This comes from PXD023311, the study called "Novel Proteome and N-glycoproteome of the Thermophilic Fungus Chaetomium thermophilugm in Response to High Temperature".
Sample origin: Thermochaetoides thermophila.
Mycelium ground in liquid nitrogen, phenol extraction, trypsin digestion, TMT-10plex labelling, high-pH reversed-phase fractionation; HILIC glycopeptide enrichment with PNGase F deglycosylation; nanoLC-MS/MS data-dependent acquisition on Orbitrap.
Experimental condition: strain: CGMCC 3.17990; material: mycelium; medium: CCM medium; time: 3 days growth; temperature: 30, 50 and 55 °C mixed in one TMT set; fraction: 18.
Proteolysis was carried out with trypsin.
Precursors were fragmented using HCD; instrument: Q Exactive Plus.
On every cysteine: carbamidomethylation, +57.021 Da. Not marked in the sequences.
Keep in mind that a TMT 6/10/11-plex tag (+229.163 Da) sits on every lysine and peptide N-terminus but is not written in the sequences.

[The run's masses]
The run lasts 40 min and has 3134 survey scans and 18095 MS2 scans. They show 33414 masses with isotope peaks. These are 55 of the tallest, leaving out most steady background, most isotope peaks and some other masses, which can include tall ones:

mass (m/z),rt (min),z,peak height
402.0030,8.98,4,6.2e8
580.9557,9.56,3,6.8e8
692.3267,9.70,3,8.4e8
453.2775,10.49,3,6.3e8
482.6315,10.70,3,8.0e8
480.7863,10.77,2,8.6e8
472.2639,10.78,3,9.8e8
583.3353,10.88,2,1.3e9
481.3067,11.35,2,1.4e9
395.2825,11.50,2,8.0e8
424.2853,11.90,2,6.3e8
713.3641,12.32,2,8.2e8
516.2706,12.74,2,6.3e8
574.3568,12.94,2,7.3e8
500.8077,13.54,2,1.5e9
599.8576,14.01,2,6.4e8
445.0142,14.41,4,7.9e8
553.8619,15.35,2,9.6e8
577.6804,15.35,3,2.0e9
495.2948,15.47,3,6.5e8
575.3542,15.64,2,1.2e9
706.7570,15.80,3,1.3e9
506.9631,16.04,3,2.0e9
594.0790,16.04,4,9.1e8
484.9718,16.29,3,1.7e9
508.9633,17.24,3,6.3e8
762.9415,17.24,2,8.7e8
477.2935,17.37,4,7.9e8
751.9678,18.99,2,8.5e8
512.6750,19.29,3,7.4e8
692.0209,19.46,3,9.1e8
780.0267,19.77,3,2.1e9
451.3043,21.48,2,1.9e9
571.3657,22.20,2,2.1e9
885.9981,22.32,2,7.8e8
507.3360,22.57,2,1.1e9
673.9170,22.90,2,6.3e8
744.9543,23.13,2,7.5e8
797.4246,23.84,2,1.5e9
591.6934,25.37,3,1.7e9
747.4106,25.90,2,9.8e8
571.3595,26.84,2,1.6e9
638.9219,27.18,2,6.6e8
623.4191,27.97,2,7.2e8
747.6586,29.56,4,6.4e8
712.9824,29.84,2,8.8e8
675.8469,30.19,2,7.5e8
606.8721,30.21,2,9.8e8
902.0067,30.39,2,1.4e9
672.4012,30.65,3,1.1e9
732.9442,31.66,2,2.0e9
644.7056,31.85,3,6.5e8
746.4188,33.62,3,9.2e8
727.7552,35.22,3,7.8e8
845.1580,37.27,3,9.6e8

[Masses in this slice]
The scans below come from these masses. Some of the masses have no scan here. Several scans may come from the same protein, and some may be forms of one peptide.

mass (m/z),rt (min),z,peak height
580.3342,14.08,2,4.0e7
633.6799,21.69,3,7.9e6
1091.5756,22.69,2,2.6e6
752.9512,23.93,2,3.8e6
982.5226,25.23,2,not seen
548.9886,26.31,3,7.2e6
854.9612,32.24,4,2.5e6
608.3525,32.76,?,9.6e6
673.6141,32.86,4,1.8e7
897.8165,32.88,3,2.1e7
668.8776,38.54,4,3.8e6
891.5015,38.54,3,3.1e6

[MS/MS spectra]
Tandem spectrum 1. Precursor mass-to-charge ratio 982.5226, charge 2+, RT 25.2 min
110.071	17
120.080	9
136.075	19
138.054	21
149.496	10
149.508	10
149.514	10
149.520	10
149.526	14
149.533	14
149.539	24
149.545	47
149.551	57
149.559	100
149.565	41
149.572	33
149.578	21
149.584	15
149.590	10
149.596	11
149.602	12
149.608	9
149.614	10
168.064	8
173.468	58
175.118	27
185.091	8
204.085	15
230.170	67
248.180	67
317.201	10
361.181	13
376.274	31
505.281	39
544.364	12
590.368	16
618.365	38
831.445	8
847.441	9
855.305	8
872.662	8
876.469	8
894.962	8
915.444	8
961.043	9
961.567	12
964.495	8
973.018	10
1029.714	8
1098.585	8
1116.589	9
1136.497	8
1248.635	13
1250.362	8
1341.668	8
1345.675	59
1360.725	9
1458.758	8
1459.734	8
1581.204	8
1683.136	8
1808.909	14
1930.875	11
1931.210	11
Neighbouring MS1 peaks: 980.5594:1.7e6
Sequence: SSTLPQSSVMILEGER picked at isotope +1 [99%]
Matched peaks:
110.071	17	n/a
120.080	9	n/a
136.075	19	n/a
138.054	21	n/a
149.496	10	n/a
149.508	10	n/a
149.514	10	n/a
149.520	10	n/a
149.526	14	n/a
149.533	14	n/a
149.539	24	n/a
149.545	47	n/a
149.551	57	n/a
149.559	100	n/a
149.565	41	n/a
149.572	33	n/a
149.578	21	n/a
149.584	15	n/a
149.590	10	n/a
149.596	11	n/a
149.602	12	n/a
149.608	9	n/a
149.614	10	n/a
168.064	8	n/a
173.468	58	n/a
175.118	27	y1
185.091	8	n/a
204.085	15	n/a
230.170	67	intact tag
248.180	67	n/a
317.201	10	b1
361.181	13	y3
376.274	31	n/a
505.281	39	b3
544.364	12	n/a
590.368	16	a4
618.365	38	b4
831.445	8	n/a
847.441	9	y7
855.305	8	n/a
872.662	8	n/a
876.469	8	n/a
894.962	8	n/a
915.444	8	n/a
961.043	9	n/a
961.567	12	n/a
964.495	8	n/a
973.018	10	prec-H2O^2+
1029.714	8	n/a
1098.585	8	b9-H2O
1116.589	9	n/a
1136.497	8	n/a
1248.635	13	y11
1250.362	8	n/a
1341.668	8	n/a
1345.675	59	y12
1360.725	9	b11
1458.758	8	y13
1459.734	8	n/a
1581.204	8	n/a
1683.136	8	n/a
1808.909	14	n/a
1930.875	11	n/a
1931.210	11	n/a

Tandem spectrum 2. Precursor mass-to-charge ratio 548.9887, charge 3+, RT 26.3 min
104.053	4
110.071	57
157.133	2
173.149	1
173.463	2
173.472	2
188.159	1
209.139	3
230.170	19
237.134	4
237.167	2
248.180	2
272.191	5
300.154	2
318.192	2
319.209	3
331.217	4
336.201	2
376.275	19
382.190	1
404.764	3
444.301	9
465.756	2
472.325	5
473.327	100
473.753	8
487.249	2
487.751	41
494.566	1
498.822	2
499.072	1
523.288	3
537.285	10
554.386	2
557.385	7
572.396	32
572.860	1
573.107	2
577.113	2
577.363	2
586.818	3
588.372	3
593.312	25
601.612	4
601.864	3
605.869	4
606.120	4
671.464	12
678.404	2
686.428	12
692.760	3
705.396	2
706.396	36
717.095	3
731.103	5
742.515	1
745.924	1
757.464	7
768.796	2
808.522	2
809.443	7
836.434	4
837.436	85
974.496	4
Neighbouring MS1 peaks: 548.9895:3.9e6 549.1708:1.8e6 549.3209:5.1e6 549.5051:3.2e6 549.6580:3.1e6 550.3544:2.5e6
Sequence: TFDLMHVVPK [99%]
Matched peaks:
104.053	4	Imm-M
110.071	57	Imm-H
157.133	2	n/a
173.149	1	n/a
173.463	2	n/a
173.472	2	n/a
188.159	1	n/a
209.139	3	int(HV-CO)
230.170	19	intact tag
237.134	4	int(HV)
237.167	2	y2^2+
248.180	2	n/a
272.191	5	n/a
300.154	2	n/a
318.192	2	n/a
319.209	3	n/a
331.217	4	b1
336.201	2	int(HVV)
376.275	19	y1
382.190	1	int(LMH)
404.764	3	y5^2+
444.301	9	n/a
465.756	2	n/a
472.325	5	n/a
473.327	100	y2
473.753	8	n/a
487.249	2	n/a
487.751	41	b6^2+
494.566	1	n/a
498.822	2	n/a
499.072	1	n/a
523.288	3	n/a
537.285	10	b7^2+
554.386	2	y3-H2O
557.385	7	n/a
572.396	32	y3
572.860	1	n/a
573.107	2	n/a
577.113	2	n/a
577.363	2	n/a
586.818	3	b8^2+
588.372	3	n/a
593.312	25	b3
601.612	4	n/a
601.864	3	n/a
605.869	4	n/a
606.120	4	n/a
671.464	12	y4
678.404	2	a4
686.428	12	n/a
692.760	3	n/a
705.396	2	n/a
706.396	36	b4
717.095	3	n/a
731.103	5	n/a
742.515	1	n/a
745.924	1	n/a
757.464	7	n/a
768.796	2	n/a
808.522	2	y5
809.443	7	a5
836.434	4	n/a
837.436	85	b5
974.496	4	b6

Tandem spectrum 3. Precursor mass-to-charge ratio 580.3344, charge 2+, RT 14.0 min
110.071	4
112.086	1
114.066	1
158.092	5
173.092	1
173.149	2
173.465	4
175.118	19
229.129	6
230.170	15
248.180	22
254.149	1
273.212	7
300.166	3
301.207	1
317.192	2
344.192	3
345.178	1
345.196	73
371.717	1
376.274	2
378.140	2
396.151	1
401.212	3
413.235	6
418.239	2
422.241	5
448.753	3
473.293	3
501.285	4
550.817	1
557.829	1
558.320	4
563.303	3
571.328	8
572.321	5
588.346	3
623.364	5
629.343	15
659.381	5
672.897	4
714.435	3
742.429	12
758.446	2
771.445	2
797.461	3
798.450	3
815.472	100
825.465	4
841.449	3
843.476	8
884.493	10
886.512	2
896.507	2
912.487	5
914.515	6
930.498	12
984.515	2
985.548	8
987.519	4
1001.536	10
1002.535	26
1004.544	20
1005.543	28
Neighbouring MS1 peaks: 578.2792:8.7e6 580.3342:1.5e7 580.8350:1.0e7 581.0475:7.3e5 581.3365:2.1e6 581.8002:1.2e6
Sequence: N[+0.9840]GVAGITAAR [99%]
Matched peaks:
110.071	4	n/a
112.086	1	Imm-R-NH3
114.066	1	n/a
158.092	5	y1-NH3
173.092	1	int(TA)
173.149	2	n/a
173.465	4	n/a
175.118	19	y1
229.129	6	y2-NH3
230.170	15	intact tag
248.180	22	n/a
254.149	1	n/a
273.212	7	n/a
300.166	3	y3-NH3
301.207	1	n/a
317.192	2	y3
344.192	3	n/a
345.178	1	n/a
345.196	73	b1
371.717	1	n/a
376.274	2	n/a
378.140	2	n/a
396.151	1	n/a
401.212	3	y4-NH3
413.235	6	n/a
418.239	2	y4
422.241	5	n/a
448.753	3	n/a
473.293	3	a3
501.285	4	b3
550.817	1	n/a
557.829	1	n/a
558.320	4	n/a
563.303	3	n/a
571.328	8	prec-H2O^2+
572.321	5	b4
588.346	3	y6
623.364	5	n/a
629.343	15	b5
659.381	5	y7
672.897	4	n/a
714.435	3	a6
742.429	12	b6
758.446	2	y8
771.445	2	n/a
797.461	3	y9-H2O
798.450	3	y9-NH3
815.472	100	y9
825.465	4	b7-H2O
841.449	3	n/a
843.476	8	b7
884.493	10	n/a
886.512	2	a8
896.507	2	b8-H2O
912.487	5	n/a
914.515	6	b8
930.498	12	n/a
984.515	2	n/a
985.548	8	b9
987.519	4	n/a
1001.536	10	n/a
1002.535	26	n/a
1004.544	20	n/a
1005.543	28	n/a

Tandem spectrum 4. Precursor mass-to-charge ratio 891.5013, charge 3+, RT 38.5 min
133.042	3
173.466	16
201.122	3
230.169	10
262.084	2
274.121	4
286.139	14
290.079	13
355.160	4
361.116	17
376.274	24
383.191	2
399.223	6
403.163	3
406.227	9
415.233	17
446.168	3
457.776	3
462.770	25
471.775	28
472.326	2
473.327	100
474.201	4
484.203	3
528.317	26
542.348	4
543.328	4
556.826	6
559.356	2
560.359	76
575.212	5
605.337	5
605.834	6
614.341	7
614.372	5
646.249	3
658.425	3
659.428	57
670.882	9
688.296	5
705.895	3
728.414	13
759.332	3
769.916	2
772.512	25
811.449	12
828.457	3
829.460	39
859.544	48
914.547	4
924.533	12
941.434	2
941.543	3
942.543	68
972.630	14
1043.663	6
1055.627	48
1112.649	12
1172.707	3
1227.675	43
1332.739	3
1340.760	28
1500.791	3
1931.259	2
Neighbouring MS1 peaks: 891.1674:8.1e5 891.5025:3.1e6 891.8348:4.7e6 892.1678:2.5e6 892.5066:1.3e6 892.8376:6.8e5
Sequence: IEAANTILGDLCEAISLVSPK [99%]
Matched peaks:
133.042	3	Imm-C(cam)
173.466	16	n/a
201.122	3	int(IS)
230.169	10	intact tag
262.084	2	int(CE-CO)
274.121	4	int(LC)
286.139	14	int(LGD)
290.079	13	int(CE)
355.160	4	n/a
361.116	17	int(CEA)
376.274	24	y1
383.191	2	n/a
399.223	6	int(ILGD)
403.163	3	int(LCE)
406.227	9	n/a
415.233	17	n/a
446.168	3	int(GDLC)
457.776	3	n/a
462.770	25	n/a
471.775	28	n/a
472.326	2	n/a
473.327	100	y2
474.201	4	int(LCEA)
484.203	3	n/a
528.317	26	n/a
542.348	4	y3-H2O
543.328	4	b3
556.826	6	n/a
559.356	2	n/a
560.359	76	y3
575.212	5	n/a
605.337	5	n/a
605.834	6	n/a
614.341	7	n/a
614.372	5	b4
646.249	3	n/a
658.425	3	n/a
659.428	57	y4
670.882	9	n/a
688.296	5	n/a
705.895	3	n/a
728.414	13	b5
759.332	3	n/a
769.916	2	n/a
772.512	25	y5
811.449	12	b6-H2O
828.457	3	n/a
829.460	39	b6
859.544	48	y6
914.547	4	a7
924.533	12	b7-H2O
941.434	2	n/a
941.543	3	n/a
942.543	68	b7
972.630	14	y7
1043.663	6	y8
1055.627	48	b8
1112.649	12	b9
1172.707	3	y9
1227.675	43	b10
1332.739	3	y10
1340.760	28	b11
1500.791	3	b12
1931.259	2	n/a

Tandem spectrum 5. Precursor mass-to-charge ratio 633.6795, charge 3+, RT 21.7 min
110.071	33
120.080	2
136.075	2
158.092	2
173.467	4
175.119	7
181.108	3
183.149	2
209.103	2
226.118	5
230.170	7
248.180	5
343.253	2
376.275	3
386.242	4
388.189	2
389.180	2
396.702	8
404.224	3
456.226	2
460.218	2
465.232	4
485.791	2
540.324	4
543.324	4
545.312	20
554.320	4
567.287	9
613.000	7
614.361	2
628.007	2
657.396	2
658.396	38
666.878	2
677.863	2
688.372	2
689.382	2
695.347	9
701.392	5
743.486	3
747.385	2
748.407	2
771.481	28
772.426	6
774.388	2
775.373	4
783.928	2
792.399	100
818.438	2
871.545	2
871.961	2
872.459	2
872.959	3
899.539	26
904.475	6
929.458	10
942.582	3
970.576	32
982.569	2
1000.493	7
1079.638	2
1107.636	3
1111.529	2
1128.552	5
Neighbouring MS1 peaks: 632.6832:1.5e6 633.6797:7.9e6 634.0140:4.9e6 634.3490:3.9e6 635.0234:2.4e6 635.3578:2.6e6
Sequence: LSDLIQAHPQYASAR [99%]
Matched peaks:
110.071	33	Imm-H
120.080	2	n/a
136.075	2	Imm-Y
158.092	2	y1-NH3
173.467	4	n/a
175.119	7	y1
181.108	3	int(AH-CO)
183.149	2	n/a
209.103	2	int(AH)
226.118	5	int(PQ)
230.170	7	intact tag
248.180	5	n/a
343.253	2	b1
376.275	3	n/a
386.242	4	n/a
388.189	2	y7-NH3^2+
389.180	2	int(PQY)
396.702	8	y7^2+
404.224	3	y4
456.226	2	y8-H2O^2+
460.218	2	int(PQYA)
465.232	4	y8^2+
485.791	2	n/a
540.324	4	n/a
543.324	4	n/a
545.312	20	b3
554.320	4	b8^2+
567.287	9	y5
613.000	7	n/a
614.361	2	n/a
628.007	2	prec-NH3^3+
657.396	2	n/a
658.396	38	b4
666.878	2	b10^2+
677.863	2	y12^2+
688.372	2	n/a
689.382	2	n/a
695.347	9	y6
701.392	5	n/a
743.486	3	a5
747.385	2	n/a
748.407	2	b11^2+
771.481	28	b5
772.426	6	n/a
774.388	2	y7-H2O
775.373	4	y7-NH3
783.928	2	b12^2+
792.399	100	y7
818.438	2	b13-H2O^2+
871.545	2	a6
871.961	2	n/a
872.459	2	n/a
872.959	3	n/a
899.539	26	b6
904.475	6	n/a
929.458	10	y8
942.582	3	a7
970.576	32	b7
982.569	2	n/a
1000.493	7	y9
1079.638	2	a8
1107.636	3	b8
1111.529	2	y10-NH3
1128.552	5	y10

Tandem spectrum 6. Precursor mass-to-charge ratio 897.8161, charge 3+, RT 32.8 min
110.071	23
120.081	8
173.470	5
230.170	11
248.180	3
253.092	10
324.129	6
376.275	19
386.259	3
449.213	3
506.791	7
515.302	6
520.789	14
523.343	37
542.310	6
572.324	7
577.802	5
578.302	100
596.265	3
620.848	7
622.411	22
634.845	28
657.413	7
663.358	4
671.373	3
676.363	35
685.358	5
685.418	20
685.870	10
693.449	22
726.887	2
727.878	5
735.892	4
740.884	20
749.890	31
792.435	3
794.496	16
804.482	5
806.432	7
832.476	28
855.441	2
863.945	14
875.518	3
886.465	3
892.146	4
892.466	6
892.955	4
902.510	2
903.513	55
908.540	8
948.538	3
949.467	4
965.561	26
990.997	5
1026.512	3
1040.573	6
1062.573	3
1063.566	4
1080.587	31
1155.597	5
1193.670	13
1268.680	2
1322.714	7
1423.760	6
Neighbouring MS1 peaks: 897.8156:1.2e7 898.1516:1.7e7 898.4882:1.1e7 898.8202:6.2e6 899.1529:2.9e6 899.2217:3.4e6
Sequence: GVEGLFAHDLTEIDGNTAVFK [99%]
Matched peaks:
110.071	23	Imm-H
120.081	8	Imm-F
173.470	5	n/a
230.170	11	intact tag
248.180	3	n/a
253.092	10	int(HD)
324.129	6	int(AHD)
376.275	19	y1
386.259	3	b2
449.213	3	n/a
506.791	7	n/a
515.302	6	b3
520.789	14	b8^2+
523.343	37	y2
542.310	6	n/a
572.324	7	b4
577.802	5	n/a
578.302	100	b9^2+
596.265	3	n/a
620.848	7	n/a
622.411	22	y3
634.845	28	b10^2+
657.413	7	n/a
663.358	4	n/a
671.373	3	n/a
676.363	35	b11-H2O^2+
685.358	5	n/a
685.418	20	n/a
685.870	10	n/a
693.449	22	y4
726.887	2	n/a
727.878	5	n/a
735.892	4	n/a
740.884	20	b12-H2O^2+
749.890	31	b12^2+
792.435	3	n/a
794.496	16	y5
804.482	5	a6
806.432	7	b13^2+
832.476	28	b6
855.441	2	n/a
863.945	14	b14^2+
875.518	3	a7
886.465	3	n/a
892.146	4	prec-NH3^3+
892.466	6	n/a
892.955	4	n/a
902.510	2	n/a
903.513	55	b7
908.540	8	y6
948.538	3	y7-NH3
949.467	4	n/a
965.561	26	y7
990.997	5	b17-H2O^2+
1026.512	3	b18-H2O^2+
1040.573	6	b8
1062.573	3	y8-H2O
1063.566	4	y8-NH3
1080.587	31	y8
1155.597	5	b9
1193.670	13	y9
1268.680	2	b10
1322.714	7	y10
1423.760	6	y11

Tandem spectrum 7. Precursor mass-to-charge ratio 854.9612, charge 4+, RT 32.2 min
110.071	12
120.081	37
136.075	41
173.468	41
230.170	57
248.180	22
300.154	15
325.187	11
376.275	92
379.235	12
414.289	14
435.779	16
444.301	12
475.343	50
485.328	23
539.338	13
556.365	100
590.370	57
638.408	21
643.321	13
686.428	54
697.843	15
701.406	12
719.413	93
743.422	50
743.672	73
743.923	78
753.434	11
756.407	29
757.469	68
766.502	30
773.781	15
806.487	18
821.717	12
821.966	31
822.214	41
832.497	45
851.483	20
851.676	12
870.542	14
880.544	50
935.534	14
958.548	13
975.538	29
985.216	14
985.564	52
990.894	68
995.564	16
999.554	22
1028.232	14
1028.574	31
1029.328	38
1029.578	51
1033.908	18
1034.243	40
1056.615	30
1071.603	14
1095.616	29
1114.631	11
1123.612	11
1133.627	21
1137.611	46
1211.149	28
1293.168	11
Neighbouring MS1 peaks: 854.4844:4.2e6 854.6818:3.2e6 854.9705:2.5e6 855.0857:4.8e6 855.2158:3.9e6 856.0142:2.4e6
Sequence: AIAAPLNPNYKQEEFEFYIEDVK picked at isotope +1 [98%]
Matched peaks:
110.071	12	n/a
120.081	37	Imm-F
136.075	41	Imm-Y
173.468	41	n/a
230.170	57	intact tag
248.180	22	n/a
300.154	15	n/a
325.187	11	int(PLN)
376.275	92	y1
379.235	12	n/a
414.289	14	b2
435.779	16	n/a
444.301	12	n/a
475.343	50	y2
485.328	23	b3
539.338	13	n/a
556.365	100	b4
590.370	57	y3
638.408	21	n/a
643.321	13	n/a
686.428	54	n/a
697.843	15	n/a
701.406	12	y4-H2O
719.413	93	y4
743.422	50	n/a
743.672	73	n/a
743.923	78	n/a
753.434	11	n/a
756.407	29	n/a
757.469	68	n/a
766.502	30	b6
773.781	15	n/a
806.487	18	b11^2+
821.717	12	n/a
821.966	31	n/a
822.214	41	n/a
832.497	45	y5
851.483	20	n/a
851.676	12	n/a
870.542	14	n/a
880.544	50	b7
935.534	14	n/a
958.548	13	n/a
975.538	29	n/a
985.216	14	n/a
985.564	52	n/a
990.894	68	n/a
995.564	16	y6
999.554	22	b14^2+
1028.232	14	n/a
1028.574	31	n/a
1029.328	38	n/a
1029.578	51	n/a
1033.908	18	n/a
1034.243	40	n/a
1056.615	30	n/a
1071.603	14	n/a
1095.616	29	n/a
1114.631	11	n/a
1123.612	11	n/a
1133.627	21	n/a
1137.611	46	b16^2+
1211.149	28	b17^2+
1293.168	11	n/a

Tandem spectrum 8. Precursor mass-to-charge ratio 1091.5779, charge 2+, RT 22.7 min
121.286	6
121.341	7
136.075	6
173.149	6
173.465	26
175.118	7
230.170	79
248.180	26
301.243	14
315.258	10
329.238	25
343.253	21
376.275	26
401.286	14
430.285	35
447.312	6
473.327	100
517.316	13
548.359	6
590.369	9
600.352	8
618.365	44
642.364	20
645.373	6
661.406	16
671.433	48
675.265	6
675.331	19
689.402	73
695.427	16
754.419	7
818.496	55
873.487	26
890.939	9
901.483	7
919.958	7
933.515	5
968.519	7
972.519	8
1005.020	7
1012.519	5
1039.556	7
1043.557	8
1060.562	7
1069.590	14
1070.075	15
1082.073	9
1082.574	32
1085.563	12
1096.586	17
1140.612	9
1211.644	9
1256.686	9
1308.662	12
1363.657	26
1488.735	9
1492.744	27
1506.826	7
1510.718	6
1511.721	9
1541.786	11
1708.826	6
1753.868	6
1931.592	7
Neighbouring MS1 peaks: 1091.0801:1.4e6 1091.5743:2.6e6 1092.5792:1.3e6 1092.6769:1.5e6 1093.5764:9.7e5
Sequence: VTSTAPSPDYDFPTPK picked at isotope +1 [99%]
Matched peaks:
121.286	6	n/a
121.341	7	n/a
136.075	6	Imm-Y
173.149	6	n/a
173.465	26	n/a
175.118	7	n/a
230.170	79	intact tag
248.180	26	n/a
301.243	14	a1
315.258	10	n/a
329.238	25	b1
343.253	21	n/a
376.275	26	y1
401.286	14	n/a
430.285	35	b2
447.312	6	n/a
473.327	100	y2
517.316	13	b3
548.359	6	n/a
590.369	9	a4
600.352	8	b4-H2O
618.365	44	b4
642.364	20	n/a
645.373	6	n/a
661.406	16	a5
671.433	48	y4
675.265	6	int(PSPDYD)
675.331	19	n/a
689.402	73	b5
695.427	16	n/a
754.419	7	n/a
818.496	55	y5
873.487	26	b7
890.939	9	n/a
901.483	7	n/a
919.958	7	n/a
933.515	5	y6
968.519	7	n/a
972.519	8	n/a
1005.020	7	n/a
1012.519	5	n/a
1039.556	7	n/a
1043.557	8	n/a
1060.562	7	n/a
1069.590	14	n/a
1070.075	15	n/a
1082.073	9	prec-H2O^2+
1082.574	32	prec-H2O^2+ 13C
1085.563	12	b9
1096.586	17	y7
1140.612	9	n/a
1211.644	9	n/a
1256.686	9	n/a
1308.662	12	y9
1363.657	26	b11
1488.735	9	n/a
1492.744	27	y11
1506.826	7	n/a
1510.718	6	b12
1511.721	9	b12 13C
1541.786	11	n/a
1708.826	6	b14
1753.868	6	n/a
1931.592	7	n/a

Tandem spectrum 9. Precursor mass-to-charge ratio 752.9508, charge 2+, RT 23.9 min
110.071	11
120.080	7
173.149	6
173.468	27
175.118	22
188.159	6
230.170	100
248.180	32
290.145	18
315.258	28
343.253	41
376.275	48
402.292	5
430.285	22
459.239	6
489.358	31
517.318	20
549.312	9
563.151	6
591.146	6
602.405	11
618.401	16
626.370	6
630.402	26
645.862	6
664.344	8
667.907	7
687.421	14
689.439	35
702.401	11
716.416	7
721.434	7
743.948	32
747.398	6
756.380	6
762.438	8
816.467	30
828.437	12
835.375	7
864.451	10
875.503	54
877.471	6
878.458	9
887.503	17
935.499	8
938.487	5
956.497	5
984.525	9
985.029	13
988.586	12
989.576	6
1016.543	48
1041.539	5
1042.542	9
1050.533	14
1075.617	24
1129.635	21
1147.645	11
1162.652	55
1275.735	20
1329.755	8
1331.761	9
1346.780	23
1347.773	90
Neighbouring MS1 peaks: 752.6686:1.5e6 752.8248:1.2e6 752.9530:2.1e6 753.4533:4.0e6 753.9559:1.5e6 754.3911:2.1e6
Sequence: LSSLGEAELK [99%]
Matched peaks:
110.071	11	n/a
120.080	7	n/a
173.149	6	n/a
173.468	27	n/a
175.118	22	n/a
188.159	6	n/a
230.170	100	intact tag
248.180	32	n/a
290.145	18	n/a
315.258	28	a1
343.253	41	b1
376.275	48	y1
402.292	5	a2
430.285	22	b2
459.239	6	n/a
489.358	31	y2
517.318	20	b3
549.312	9	n/a
563.151	6	n/a
591.146	6	n/a
602.405	11	a4
618.401	16	y3
626.370	6	n/a
630.402	26	b4
645.862	6	n/a
664.344	8	n/a
667.907	7	n/a
687.421	14	b5
689.439	35	y4
702.401	11	n/a
716.416	7	n/a
721.434	7	n/a
743.948	32	prec-H2O^2+
747.398	6	n/a
756.380	6	n/a
762.438	8	n/a
816.467	30	b6
828.437	12	n/a
835.375	7	n/a
864.451	10	n/a
875.503	54	y6
877.471	6	n/a
878.458	9	n/a
887.503	17	b7
935.499	8	n/a
938.487	5	n/a
956.497	5	n/a
984.525	9	n/a
985.029	13	n/a
988.586	12	y7
989.576	6	n/a
1016.543	48	b8
1041.539	5	n/a
1042.542	9	n/a
1050.533	14	n/a
1075.617	24	y8
1129.635	21	b9
1147.645	11	n/a
1162.652	55	y9
1275.735	20	n/a
1329.755	8	n/a
1331.761	9	n/a
1346.780	23	n/a
1347.773	90	n/a

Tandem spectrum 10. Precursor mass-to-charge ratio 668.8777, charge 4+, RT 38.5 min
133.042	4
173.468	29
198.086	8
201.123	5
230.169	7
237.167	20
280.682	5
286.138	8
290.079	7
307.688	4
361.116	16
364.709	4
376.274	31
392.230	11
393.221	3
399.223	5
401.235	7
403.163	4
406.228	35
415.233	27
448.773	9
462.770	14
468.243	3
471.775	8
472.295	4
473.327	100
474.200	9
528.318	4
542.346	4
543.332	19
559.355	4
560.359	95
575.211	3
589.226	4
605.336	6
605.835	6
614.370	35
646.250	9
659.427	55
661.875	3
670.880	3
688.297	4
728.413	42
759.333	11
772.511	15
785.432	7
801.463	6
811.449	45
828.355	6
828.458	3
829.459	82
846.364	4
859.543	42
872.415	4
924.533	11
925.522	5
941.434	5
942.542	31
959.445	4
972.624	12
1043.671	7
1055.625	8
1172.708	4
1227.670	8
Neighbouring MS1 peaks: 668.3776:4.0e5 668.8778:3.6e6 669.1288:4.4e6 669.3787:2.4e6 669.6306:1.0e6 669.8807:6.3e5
The same neutral mass as scan 4, at another charge and at about the same time. Recurring here: that scan's y2, y3, y4, y5, y6, y7, y8 and y9.
Sequence: IEAANTILGDLCEAISLVSPK [99%]
Matched peaks:
133.042	4	Imm-C(cam)
173.468	29	n/a
198.086	8	n/a
201.123	5	int(IS)
230.169	7	intact tag
237.167	20	y2^2+
280.682	5	y3^2+
286.138	8	int(LGD)
290.079	7	int(CE)
307.688	4	n/a
361.116	16	int(CEA)
364.709	4	n/a
376.274	31	y1
392.230	11	n/a
393.221	3	n/a
399.223	5	int(ILGD)
401.235	7	n/a
403.163	4	int(LCE)
406.228	35	n/a
415.233	27	n/a
448.773	9	n/a
462.770	14	n/a
468.243	3	n/a
471.775	8	n/a
472.295	4	b2
473.327	100	y2
474.200	9	int(LCEA)
528.318	4	n/a
542.346	4	y3-H2O
543.332	19	b3
559.355	4	n/a
560.359	95	y3
575.211	3	n/a
589.226	4	n/a
605.336	6	n/a
605.835	6	n/a
614.370	35	b4
646.250	9	n/a
659.427	55	y4
661.875	3	n/a
670.880	3	n/a
688.297	4	n/a
728.413	42	b5
759.333	11	n/a
772.511	15	y5
785.432	7	n/a
801.463	6	a6
811.449	45	b6-H2O
828.355	6	n/a
828.458	3	n/a
829.459	82	b6
846.364	4	n/a
859.543	42	y6
872.415	4	n/a
924.533	11	b7-H2O
925.522	5	b7-NH3
941.434	5	n/a
942.542	31	b7
959.445	4	n/a
972.624	12	y7
1043.671	7	y8
1055.625	8	b8
1172.708	4	y9
1227.670	8	b10

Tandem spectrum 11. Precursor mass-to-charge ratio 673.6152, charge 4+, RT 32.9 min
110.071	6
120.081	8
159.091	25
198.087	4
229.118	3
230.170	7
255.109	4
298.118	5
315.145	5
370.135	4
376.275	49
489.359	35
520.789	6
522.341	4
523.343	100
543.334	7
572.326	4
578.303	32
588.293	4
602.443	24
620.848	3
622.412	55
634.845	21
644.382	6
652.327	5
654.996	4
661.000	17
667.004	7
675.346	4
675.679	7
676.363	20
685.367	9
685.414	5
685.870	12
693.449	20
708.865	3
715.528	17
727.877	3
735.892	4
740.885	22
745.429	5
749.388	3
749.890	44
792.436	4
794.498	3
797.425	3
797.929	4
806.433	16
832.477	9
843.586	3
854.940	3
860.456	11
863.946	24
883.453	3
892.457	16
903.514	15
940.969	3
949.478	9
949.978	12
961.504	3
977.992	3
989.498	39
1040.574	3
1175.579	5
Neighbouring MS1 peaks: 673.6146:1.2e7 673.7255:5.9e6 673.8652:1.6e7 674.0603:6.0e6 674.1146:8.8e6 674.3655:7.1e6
The same neutral mass as scan 6, at another charge and at about the same time. The peaks in common include that scan's b12^2+, b13^2+, b14^2+, y1, y2, y3, y4 and y5.
Sequence: GVEGLFAHDLTEIDGNTAVFK [99%]
Matched peaks:
110.071	6	Imm-H
120.081	8	Imm-F
159.091	25	n/a
198.087	4	n/a
229.118	3	int(VE)
230.170	7	intact tag
255.109	4	n/a
298.118	5	n/a
315.145	5	n/a
370.135	4	n/a
376.275	49	y1
489.359	35	n/a
520.789	6	b8^2+
522.341	4	n/a
523.343	100	y2
543.334	7	n/a
572.326	4	b4
578.303	32	b9^2+
588.293	4	n/a
602.443	24	n/a
620.848	3	n/a
622.412	55	y3
634.845	21	b10^2+
644.382	6	n/a
652.327	5	n/a
654.996	4	n/a
661.000	17	n/a
667.004	7	n/a
675.346	4	n/a
675.679	7	n/a
676.363	20	b11-H2O^2+
685.367	9	b11^2+
685.414	5	b5
685.870	12	b11^2+ 13C
693.449	20	y4
708.865	3	n/a
715.528	17	n/a
727.877	3	n/a
735.892	4	n/a
740.885	22	b12-H2O^2+
745.429	5	n/a
749.388	3	n/a
749.890	44	b12^2+
792.436	4	n/a
794.498	3	y5
797.425	3	b13-H2O^2+
797.929	4	b13-H2O^2+ 13C
806.433	16	b13^2+
832.477	9	b6
843.586	3	n/a
854.940	3	b14-H2O^2+
860.456	11	n/a
863.946	24	b14^2+
883.453	3	b15-H2O^2+
892.457	16	b15^2+
903.514	15	b7
940.969	3	b16-NH3^2+
949.478	9	b16^2+
949.978	12	b16^2+ 13C
961.504	3	n/a
977.992	3	n/a
989.498	39	n/a
1040.574	3	b8
1175.579	5	n/a

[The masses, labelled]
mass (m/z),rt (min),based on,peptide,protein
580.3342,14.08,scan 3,N[+0.9840]GVAGITAAR,Long-chain fatty acid CoA ligase-like protein (G0S032)
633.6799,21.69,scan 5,LSDLIQAHPQYASAR,Uncharacterized protein (G0RZE8)
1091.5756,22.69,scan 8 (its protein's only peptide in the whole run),VTSTAPSPDYDFPTPK picked at isotope +1,leucine--tRNA ligase (G0SGU5) (rests on one peptide)
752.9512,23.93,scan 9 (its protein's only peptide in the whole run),LSSLGEAELK,leucine--tRNA ligase (G0SGU5) (rests on one peptide)
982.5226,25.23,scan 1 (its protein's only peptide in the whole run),SSTLPQSSVMILEGER picked at isotope +1,Hypercellular protein hypA-like protein (G0S7H7) (rests on one peptide)
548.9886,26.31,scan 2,TFDLMHVVPK,FAD/NAD(P)-binding domain-containing protein (G0SBA1)
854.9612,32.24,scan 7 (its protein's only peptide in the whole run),AIAAPLNPNYKQEEFEFYIEDVK picked at isotope +1,Coenzyme A synthetase-like protein (G0SEG5) (rests on one peptide)
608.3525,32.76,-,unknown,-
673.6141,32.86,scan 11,GVEGLFAHDLTEIDGNTAVFK,FAD/NAD(P)-binding domain-containing protein (G0SBA1)
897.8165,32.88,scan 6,GVEGLFAHDLTEIDGNTAVFK,FAD/NAD(P)-binding domain-containing protein (G0SBA1)
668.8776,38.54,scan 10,IEAANTILGDLCEAISLVSPK,Uncharacterized protein (G0RZE8)
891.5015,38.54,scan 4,IEAANTILGDLCEAISLVSPK,Uncharacterized protein (G0RZE8)

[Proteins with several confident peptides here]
- Scans 2, 6 and 11: 2 peptides of FAD/NAD(P)-binding domain-containing protein (CTHT_0049480, G0SBA1, Chaetomium thermophilum). These scans cover residues 264-284 and 294-303 of its 455 residues.
- Scans 4, 5 and 10: 2 peptides of Uncharacterized protein (CTHT_0002710, G0RZE8, Chaetomium thermophilum). These scans cover residues 90-104 and 141-161 of its 267 residues.
- Scans 8 and 9: 2 peptides of leucine--tRNA ligase (CTHT_0067600, G0SGU5, Chaetomium thermophilum). These scans cover residues 738-753 and 763-772 of its 941 residues.